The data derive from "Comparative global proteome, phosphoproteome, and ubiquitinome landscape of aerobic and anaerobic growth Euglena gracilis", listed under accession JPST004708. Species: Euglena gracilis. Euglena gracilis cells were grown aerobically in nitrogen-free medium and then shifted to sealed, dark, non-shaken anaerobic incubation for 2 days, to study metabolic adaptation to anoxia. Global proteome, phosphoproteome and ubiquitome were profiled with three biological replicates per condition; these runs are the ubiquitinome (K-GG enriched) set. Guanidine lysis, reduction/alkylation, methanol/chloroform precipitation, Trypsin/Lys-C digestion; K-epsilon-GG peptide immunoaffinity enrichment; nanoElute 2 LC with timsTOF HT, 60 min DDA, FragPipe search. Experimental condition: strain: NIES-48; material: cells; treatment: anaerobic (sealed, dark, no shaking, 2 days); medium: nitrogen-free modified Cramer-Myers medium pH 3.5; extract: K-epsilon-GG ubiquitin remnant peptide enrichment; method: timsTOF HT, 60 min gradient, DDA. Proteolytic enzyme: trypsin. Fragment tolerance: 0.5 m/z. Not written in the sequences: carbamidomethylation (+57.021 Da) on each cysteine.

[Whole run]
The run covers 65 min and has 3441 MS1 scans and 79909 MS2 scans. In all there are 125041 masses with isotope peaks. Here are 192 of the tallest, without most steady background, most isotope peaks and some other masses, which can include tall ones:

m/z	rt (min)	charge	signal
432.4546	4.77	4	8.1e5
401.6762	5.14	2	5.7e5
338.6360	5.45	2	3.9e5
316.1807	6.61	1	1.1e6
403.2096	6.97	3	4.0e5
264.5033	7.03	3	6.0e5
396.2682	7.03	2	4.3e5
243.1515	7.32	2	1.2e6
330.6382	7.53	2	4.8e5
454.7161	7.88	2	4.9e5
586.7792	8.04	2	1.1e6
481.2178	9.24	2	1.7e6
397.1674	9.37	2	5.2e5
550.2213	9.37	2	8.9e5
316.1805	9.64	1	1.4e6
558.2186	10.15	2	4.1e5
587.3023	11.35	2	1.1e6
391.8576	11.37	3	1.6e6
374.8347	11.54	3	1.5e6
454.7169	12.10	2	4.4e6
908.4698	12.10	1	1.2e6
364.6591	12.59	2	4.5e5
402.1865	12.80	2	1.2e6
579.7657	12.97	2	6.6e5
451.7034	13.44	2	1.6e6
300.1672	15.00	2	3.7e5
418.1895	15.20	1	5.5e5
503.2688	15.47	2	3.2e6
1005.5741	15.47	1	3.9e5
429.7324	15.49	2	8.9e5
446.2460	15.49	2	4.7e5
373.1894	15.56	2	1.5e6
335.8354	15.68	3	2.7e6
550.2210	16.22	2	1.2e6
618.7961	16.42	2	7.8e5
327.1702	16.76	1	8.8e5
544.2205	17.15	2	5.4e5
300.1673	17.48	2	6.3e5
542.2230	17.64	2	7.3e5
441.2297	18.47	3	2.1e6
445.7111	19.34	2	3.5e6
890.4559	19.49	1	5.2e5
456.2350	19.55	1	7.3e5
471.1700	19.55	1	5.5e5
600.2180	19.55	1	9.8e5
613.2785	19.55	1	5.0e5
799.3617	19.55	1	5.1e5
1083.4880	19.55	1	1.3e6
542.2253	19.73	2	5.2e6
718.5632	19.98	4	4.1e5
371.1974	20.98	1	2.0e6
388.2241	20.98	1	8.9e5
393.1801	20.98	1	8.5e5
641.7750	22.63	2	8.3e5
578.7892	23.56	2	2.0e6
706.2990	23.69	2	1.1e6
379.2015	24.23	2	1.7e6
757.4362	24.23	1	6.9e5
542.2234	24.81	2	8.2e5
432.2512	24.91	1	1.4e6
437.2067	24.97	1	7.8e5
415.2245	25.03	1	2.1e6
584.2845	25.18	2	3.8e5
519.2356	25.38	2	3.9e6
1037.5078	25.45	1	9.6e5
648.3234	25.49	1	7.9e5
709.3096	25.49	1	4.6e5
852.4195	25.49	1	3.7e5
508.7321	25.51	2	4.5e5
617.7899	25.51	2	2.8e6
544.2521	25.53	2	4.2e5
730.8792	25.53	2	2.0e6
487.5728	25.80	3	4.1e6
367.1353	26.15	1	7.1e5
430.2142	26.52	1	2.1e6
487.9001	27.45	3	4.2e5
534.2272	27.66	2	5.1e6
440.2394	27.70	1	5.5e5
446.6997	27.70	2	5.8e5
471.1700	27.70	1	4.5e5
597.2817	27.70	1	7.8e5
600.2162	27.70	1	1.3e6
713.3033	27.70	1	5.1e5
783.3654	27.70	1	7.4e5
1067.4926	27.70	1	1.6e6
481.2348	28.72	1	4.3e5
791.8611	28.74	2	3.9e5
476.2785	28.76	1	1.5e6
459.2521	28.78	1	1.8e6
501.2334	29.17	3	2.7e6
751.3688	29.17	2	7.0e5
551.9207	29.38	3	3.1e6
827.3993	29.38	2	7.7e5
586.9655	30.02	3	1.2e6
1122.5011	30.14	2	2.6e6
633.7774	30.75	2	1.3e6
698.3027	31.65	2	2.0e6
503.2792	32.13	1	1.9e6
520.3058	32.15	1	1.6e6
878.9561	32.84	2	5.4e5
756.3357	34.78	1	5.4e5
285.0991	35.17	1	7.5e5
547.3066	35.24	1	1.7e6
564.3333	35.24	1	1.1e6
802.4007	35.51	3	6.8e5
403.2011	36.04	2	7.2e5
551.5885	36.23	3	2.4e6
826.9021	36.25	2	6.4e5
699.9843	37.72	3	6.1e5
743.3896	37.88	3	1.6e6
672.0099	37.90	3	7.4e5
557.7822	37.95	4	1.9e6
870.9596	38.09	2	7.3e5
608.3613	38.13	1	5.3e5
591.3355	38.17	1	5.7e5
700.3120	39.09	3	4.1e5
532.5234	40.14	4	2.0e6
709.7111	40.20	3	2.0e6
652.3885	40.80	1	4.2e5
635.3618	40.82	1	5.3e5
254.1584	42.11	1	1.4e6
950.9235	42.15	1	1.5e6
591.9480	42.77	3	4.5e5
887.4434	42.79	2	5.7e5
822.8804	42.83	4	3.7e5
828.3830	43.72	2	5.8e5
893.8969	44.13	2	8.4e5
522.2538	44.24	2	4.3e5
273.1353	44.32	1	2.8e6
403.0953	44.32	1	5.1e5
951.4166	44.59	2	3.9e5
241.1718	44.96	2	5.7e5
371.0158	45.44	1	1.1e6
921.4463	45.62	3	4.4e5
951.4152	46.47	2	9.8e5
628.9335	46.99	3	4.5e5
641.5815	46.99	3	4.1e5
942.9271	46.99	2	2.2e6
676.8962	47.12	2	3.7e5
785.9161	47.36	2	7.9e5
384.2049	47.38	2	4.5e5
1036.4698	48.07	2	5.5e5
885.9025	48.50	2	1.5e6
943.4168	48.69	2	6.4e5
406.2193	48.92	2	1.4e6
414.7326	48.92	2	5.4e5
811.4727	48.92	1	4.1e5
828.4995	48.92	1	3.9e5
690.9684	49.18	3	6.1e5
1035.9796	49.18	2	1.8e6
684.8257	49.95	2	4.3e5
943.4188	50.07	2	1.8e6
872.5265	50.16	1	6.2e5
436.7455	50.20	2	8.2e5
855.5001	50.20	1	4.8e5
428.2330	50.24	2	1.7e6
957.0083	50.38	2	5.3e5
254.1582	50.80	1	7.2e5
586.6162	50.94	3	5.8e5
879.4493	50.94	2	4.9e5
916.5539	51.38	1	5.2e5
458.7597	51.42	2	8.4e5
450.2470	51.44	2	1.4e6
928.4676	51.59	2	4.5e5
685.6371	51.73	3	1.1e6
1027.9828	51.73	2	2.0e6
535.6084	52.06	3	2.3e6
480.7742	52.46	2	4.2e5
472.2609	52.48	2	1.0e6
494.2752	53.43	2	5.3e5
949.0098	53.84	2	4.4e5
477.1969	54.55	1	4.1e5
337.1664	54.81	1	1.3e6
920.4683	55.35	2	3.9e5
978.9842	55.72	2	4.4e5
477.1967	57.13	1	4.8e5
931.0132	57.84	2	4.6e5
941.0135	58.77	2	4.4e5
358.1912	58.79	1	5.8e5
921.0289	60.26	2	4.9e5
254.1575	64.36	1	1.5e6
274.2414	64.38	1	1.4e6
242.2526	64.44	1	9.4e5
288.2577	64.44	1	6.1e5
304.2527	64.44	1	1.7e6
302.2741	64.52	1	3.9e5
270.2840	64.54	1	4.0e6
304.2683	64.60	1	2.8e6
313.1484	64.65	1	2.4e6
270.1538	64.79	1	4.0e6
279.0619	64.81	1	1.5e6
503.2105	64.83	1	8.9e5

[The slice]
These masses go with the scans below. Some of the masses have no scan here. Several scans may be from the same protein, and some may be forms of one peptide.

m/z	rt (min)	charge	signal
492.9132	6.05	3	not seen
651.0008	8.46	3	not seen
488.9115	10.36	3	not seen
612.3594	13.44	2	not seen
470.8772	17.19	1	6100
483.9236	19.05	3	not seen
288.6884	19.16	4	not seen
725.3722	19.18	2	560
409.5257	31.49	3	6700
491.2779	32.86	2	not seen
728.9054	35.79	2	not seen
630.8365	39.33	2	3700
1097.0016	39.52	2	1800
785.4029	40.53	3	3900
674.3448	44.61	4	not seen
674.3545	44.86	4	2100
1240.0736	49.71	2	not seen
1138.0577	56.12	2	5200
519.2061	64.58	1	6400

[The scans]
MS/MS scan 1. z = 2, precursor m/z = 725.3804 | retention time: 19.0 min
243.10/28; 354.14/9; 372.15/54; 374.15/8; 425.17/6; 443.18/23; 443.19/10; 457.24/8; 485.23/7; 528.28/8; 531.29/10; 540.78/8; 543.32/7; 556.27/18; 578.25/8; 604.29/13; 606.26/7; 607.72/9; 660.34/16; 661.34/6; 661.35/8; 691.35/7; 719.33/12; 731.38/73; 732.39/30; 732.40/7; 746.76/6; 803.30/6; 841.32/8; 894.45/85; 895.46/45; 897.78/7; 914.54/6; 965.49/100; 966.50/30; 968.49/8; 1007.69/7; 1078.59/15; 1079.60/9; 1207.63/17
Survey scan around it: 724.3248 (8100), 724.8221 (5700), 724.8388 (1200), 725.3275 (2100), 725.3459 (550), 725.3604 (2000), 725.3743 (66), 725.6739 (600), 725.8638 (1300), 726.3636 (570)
What it could be:
1. IEELAYAEAAK(+114.04)K [95%]
Explained peaks: 531.29 is y4; 660.34 is y5; 731.38 is y6; 894.45 is y7; 965.49 is y8; 1078.59 is y9; 1207.63 is y10; 604.29 is y10(2+); 243.10 is b2; 372.15 is b3; 485.23 is b4; 556.27 is b5; 719.33 is b6; 443.18 is y3-NH3; 354.14 is b3-H2O; 457.24 is a4; 528.28 is a5; 691.35 is a6; 661.34 is y5 M+1; 732.39 is y6 M+1; 895.46 is y7 M+1; 966.50 is y8 M+1; 1079.60 is y9 M+1

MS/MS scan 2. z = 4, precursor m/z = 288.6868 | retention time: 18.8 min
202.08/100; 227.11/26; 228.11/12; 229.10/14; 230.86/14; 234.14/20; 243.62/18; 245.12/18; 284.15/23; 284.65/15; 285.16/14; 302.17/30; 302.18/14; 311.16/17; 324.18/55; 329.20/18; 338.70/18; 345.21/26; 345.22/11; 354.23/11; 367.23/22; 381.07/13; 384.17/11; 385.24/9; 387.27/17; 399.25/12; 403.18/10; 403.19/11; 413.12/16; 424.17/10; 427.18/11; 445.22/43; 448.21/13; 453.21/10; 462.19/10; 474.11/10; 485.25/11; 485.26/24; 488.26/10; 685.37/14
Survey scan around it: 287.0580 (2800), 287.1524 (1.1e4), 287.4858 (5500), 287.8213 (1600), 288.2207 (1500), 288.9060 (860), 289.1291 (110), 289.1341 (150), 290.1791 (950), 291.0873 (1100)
What it could be: no peptide assigned

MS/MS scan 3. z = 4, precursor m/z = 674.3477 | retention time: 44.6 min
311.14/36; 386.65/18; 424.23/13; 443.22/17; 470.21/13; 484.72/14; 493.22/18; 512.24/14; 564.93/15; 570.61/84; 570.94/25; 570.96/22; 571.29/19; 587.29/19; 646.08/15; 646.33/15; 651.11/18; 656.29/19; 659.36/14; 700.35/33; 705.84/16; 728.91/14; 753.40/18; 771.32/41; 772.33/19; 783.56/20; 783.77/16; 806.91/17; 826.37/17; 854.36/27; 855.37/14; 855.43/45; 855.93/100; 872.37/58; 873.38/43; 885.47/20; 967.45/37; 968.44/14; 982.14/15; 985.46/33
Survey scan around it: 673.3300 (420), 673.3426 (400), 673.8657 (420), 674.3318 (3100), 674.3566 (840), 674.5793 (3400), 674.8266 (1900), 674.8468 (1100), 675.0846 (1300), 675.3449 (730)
What it could be:
1. AGHINYDTIPNVIYTHPEVAWVGK [99%]
Explained peaks: 659.36 is y6; 885.47 is y8; 443.22 is y8(2+); 700.35 is y12(2+); 806.91 is y14(2+); 855.93 is y15(2+); 570.61 is y15(3+); 493.22 is b5; 656.29 is b6; 771.32 is b7; 872.37 is b8; 985.46 is b9; 753.40 is b7-H2O; 854.36 is b8-H2O; 967.45 is b9-H2O; 772.33 is b7 M+1

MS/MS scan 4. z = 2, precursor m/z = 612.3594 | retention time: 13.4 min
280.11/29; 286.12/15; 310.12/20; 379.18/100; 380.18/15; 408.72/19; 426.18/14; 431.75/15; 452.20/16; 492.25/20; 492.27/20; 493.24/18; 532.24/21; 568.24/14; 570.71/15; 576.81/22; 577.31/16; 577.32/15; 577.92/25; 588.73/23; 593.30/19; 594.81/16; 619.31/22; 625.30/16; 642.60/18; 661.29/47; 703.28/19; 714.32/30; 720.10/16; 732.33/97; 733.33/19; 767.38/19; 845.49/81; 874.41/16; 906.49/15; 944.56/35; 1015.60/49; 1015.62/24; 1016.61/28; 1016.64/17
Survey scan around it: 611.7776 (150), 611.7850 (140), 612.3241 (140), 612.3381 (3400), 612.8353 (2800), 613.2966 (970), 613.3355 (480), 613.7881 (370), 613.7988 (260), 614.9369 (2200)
What it could be:
1. AHAVILATGATAK [99%]
Explained peaks: 619.31 is y7; 310.12 is y7(2+); 732.33 is y8; 845.49 is y9; 944.56 is y10; 1015.60 is y11; 576.81 is y12(2+); 280.11 is b3; 379.18 is b4; 492.25 is b5; 380.18 is b4 M+1; 733.33 is y8 M+1

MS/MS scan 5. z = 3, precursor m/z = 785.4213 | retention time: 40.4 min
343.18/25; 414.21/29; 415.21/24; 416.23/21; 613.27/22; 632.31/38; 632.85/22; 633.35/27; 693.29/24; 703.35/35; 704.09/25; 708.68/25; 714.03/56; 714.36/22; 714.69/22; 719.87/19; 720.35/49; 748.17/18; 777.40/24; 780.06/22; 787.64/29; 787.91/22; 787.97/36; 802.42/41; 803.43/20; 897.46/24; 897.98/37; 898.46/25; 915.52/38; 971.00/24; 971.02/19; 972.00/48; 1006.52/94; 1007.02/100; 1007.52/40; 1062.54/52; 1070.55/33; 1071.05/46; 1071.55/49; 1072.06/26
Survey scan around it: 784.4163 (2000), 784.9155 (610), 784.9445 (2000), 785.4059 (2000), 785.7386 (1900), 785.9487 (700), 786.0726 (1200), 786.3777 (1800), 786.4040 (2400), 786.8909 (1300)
What it could be: not identified

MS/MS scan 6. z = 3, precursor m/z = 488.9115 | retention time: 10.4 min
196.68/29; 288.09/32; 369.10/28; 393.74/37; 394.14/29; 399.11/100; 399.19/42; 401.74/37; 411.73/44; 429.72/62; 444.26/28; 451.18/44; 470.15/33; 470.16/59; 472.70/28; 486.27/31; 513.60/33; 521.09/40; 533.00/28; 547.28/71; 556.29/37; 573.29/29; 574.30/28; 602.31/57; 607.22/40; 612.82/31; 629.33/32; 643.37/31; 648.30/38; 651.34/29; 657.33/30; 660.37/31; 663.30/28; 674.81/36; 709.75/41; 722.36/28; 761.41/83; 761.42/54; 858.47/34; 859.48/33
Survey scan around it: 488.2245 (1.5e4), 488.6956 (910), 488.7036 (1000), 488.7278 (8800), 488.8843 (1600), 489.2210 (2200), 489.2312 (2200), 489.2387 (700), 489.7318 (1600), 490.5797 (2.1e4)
What it could be:
1. TCHAHPTLSEAIK [99%]
Explained peaks: 547.28 is y5; 660.37 is y6; 761.41 is y7; 858.47 is y8; 429.72 is y8(2+); 602.31 is y11(2+); 399.11 is b3; 470.16 is b4; 607.22 is b5; 394.14 is b7-H2O(2+)

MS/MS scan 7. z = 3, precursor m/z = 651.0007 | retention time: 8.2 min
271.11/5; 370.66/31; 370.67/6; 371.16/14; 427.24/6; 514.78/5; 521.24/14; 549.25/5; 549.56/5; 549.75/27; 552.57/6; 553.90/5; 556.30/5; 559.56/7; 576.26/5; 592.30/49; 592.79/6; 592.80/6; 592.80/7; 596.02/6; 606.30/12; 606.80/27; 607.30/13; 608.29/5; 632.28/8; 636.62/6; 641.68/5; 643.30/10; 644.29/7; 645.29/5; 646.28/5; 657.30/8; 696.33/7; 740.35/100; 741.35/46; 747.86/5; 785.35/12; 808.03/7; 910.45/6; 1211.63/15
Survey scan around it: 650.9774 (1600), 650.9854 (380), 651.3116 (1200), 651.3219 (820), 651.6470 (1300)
What it could be:
1. DAQAK(+114.04)LDELEGALHQAK [90%]
Explained peaks: 427.24 is y8(2+); 606.30 is y11(2+); 371.16 is b6(2+); 549.75 is b9(2+); 643.30 is b11(2+); 606.80 is y16-H2O(3+)

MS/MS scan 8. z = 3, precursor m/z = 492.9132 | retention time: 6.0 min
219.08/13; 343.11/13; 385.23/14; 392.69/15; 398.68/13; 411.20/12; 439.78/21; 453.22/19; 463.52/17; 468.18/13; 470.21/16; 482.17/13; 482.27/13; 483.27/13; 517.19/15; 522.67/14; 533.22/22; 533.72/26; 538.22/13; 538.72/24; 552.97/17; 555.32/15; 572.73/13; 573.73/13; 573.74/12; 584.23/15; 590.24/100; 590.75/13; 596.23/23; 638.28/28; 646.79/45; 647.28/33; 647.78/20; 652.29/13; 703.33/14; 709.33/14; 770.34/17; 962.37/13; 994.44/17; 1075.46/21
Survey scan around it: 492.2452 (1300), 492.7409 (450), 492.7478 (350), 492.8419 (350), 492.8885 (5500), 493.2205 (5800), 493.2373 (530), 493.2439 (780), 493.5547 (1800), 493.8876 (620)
What it could be:
1. ALLNASHHYHDAK [99%]
Explained peaks: 470.21 is y4; 770.34 is y6; 994.44 is y8; 533.72 is y9(2+); 590.24 is y10(2+); 646.79 is y11(2+); 703.33 is y12(2+); 572.73 is b10(2+); 453.22 is y4-NH3

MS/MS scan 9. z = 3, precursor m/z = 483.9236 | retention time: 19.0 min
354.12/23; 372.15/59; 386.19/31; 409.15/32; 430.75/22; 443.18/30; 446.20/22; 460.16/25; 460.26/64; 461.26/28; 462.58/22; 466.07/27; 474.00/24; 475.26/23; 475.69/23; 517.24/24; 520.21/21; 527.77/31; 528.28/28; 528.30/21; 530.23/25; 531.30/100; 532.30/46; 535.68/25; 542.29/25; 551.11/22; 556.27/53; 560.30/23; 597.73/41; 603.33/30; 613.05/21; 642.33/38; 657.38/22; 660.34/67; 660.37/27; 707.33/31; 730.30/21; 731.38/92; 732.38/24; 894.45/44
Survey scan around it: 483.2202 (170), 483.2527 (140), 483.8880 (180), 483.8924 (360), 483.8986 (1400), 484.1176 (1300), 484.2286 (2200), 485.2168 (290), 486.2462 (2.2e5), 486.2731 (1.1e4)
The same neutral mass as scan 1, in a different charge state and at about the same time. Shared peaks include that scan's b3, b5, y4, y5, y6 and y7.
What it could be:
1. IEELAYAEAAK(+114.04)K [95%]
2. IEELAYAEAAKK(+114.04) [5%]
The doubt is over which residue is modified.
Explained peaks, taking the likeliest candidate: 460.26 is y3; 531.30 is y4; 660.34 is y5; 731.38 is y6; 894.45 is y7; 372.15 is b3; 556.27 is b5; 354.12 is b3-H2O; 528.28 is a5; 532.30 is y4 M+1; 732.38 is y6 M+1

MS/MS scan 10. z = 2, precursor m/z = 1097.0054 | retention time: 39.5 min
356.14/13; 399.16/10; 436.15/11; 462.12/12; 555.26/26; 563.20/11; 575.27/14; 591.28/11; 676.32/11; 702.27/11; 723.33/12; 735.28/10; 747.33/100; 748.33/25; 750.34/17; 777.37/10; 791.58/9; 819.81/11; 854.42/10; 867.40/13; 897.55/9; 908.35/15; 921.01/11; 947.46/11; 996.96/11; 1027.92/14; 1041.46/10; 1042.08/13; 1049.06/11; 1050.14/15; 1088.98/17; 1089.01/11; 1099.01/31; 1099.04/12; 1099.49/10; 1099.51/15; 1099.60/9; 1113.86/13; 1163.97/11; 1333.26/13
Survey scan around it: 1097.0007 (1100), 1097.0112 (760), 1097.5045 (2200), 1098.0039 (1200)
What it could be:
1. (+42.01)-AK(+114.04)AQWENDFSIPTESGEK [90%]
Explained peaks: 747.33 is y7; 947.46 is y9; 819.81 is y14(2+); 356.14 is b2; 555.26 is b4; 1099.51 is b8; 723.33 is b5-H2O; 399.16 is a3; 748.33 is y7 M+1

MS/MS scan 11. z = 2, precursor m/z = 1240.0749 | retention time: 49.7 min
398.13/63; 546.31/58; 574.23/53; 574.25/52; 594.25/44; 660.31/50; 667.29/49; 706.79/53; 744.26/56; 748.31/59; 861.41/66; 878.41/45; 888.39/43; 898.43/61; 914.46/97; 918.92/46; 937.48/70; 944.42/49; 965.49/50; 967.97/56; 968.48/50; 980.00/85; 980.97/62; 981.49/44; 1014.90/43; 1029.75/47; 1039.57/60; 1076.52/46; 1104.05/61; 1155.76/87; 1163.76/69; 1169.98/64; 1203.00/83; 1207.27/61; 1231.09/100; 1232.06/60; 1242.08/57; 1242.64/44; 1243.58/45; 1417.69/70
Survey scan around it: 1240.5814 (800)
What it could be: unidentified

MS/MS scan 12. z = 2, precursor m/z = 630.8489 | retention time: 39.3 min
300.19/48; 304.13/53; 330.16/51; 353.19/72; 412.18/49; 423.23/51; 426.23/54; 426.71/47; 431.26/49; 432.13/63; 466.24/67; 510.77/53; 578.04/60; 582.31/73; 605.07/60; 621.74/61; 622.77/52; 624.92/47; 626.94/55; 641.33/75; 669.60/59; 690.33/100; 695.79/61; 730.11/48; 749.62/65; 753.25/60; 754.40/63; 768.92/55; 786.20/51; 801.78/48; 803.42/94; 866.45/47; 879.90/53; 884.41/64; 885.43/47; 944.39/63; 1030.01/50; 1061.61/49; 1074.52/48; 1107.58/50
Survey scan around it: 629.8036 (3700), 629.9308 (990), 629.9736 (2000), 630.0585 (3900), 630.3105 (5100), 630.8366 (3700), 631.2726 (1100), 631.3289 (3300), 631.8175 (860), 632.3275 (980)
What it could be:
1. VTGSLLICIER [35%]
Explained peaks: 304.13 is y2; 690.33 is y5; 803.42 is y6; 621.74 is precursor-H2O(2+)

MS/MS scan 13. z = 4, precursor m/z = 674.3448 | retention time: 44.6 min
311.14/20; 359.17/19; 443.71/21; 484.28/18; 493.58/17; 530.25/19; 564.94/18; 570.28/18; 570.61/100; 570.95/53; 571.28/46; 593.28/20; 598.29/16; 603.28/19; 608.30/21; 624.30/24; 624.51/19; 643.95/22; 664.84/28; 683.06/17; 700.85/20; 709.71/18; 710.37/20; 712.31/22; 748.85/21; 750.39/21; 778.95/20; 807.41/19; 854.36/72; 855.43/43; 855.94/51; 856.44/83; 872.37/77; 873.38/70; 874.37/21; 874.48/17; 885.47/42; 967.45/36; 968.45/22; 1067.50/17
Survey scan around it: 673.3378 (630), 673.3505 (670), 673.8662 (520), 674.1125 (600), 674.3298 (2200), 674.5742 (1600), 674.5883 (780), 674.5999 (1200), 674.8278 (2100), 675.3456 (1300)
Same precursor as scan 3 and at about the same time. Shared peaks include scan 3's b8, y8, y15(2+) and y15(3+).
What it could be:
1. AGHINYDTIPNVIYTHPEVAWVGK [90%]
Explained peaks: 885.47 is y8; 643.95 is y11(2+); 700.85 is y12(2+); 750.39 is y13(2+); 807.41 is y14(2+); 855.94 is y15(2+); 570.61 is y15(3+); 856.44 is y22(3+); 872.37 is b8; 854.36 is b8-H2O; 967.45 is b9-H2O; 968.45 is b9-H2O M+1

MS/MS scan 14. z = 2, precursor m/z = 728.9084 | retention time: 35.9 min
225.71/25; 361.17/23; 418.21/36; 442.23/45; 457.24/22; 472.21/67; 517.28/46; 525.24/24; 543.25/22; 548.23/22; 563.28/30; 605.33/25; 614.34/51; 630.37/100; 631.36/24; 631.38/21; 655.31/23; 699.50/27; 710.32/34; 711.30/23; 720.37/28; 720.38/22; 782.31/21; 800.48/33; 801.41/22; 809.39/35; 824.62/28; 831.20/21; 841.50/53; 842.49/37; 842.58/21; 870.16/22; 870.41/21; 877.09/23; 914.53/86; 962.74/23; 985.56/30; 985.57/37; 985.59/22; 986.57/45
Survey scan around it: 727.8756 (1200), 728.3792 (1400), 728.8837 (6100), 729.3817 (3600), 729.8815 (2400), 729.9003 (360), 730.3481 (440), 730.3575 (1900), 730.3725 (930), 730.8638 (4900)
What it could be:
1. ETLQANAVLVSVGR [99%]
Explained peaks: 418.21 is y4; 517.28 is y5; 630.37 is y6; 800.48 is y8; 914.53 is y9; 985.57 is y10; 614.34 is y12(2+); 472.21 is b4; 543.25 is b5; 655.31 is y13-H2O(2+); 525.24 is b5-H2O; 710.32 is b7-H2O; 809.39 is b8-H2O; 631.36 is y6 M+1; 801.41 is y8 M+1

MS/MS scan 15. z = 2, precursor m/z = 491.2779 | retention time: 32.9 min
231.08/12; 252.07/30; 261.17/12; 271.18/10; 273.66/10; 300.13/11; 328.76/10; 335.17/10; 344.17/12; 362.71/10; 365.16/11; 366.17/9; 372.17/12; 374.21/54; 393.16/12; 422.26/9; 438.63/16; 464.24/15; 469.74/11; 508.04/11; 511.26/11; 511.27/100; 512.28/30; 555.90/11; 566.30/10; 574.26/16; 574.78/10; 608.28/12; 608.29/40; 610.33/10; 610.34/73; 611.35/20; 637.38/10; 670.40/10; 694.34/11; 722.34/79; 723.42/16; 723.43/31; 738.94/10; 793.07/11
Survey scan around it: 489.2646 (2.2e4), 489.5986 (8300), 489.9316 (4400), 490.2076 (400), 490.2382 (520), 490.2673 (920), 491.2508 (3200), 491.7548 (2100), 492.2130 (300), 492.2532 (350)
What it could be:
1. (-17.03)-QFLVHNLK [99%]
Explained peaks: 374.21 is y3; 511.27 is y4; 610.34 is y5; 723.43 is y6; 372.17 is b3; 608.29 is b5; 722.34 is b6; 231.08 is a2; 344.17 is a3; 694.34 is a6; 512.28 is y4 M+1; 611.35 is y5 M+1

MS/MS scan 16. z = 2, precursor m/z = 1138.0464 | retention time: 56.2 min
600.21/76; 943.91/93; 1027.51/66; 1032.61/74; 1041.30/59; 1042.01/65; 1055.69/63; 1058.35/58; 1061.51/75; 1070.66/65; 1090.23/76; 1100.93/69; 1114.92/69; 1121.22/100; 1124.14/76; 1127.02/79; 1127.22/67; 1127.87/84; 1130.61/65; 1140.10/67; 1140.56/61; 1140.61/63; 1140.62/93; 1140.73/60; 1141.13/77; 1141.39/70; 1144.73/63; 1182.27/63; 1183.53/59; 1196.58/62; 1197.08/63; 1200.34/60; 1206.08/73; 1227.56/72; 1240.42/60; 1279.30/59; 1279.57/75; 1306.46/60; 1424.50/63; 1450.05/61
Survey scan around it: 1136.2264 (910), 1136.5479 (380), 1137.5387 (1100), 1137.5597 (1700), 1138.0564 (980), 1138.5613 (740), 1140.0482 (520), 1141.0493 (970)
What it could be: unknown

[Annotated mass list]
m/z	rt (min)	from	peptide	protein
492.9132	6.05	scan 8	ALLNASHHYHDAK	lpd
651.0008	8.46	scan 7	DAQAK(+114.04)LDELEGALHQAK	-
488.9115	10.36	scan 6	TCHAHPTLSEAIK	lpd
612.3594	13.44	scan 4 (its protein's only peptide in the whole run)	AHAVILATGATAK	ntr3 (rests on one peptide)
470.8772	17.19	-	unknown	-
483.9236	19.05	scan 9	IEELAYAEAAK(+114.04)K (site uncertain)	Cbf5p (Q9LL82)
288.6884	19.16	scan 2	unknown	-
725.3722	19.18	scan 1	IEELAYAEAAK(+114.04)K	Cbf5p (Q9LL82)
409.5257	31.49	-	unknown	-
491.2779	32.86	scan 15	(-17.03)-QFLVHNLK	Large ribosomal subunit protein eL32 (A0A7L5NU91)
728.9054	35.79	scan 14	ETLQANAVLVSVGR	lpd
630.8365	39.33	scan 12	VTGSLLICIER (only a guess)	Cbf5p (Q9LL82), if the peptide is right
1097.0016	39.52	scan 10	(+42.01)-AK(+114.04)AQWENDFSIPTESGEK	Cbf5p (Q9LL82)
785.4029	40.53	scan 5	unknown	-
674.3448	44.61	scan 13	AGHINYDTIPNVIYTHPEVAWVGK	lpd
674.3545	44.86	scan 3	AGHINYDTIPNVIYTHPEVAWVGK	lpd
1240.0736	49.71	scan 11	unknown	-
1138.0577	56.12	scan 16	unknown	-
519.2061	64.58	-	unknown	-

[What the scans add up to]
- Scans 1, 9 and 10: 2 peptides of Cbf5p (Q9LL82, Euglena gracilis). These scans cover residues 2-19 and 419-430 of its 467 residues. Scan 12 may belong here too.
- Scans 3, 6, 8, 13 and 14: 4 peptides of Dihydrolipoyl dehydrogenase (lpd, Q6KCL9, Euglena gracilis). These scans cover residues 60-72, 267-280, 347-370 and 449-461 of its 474 residues.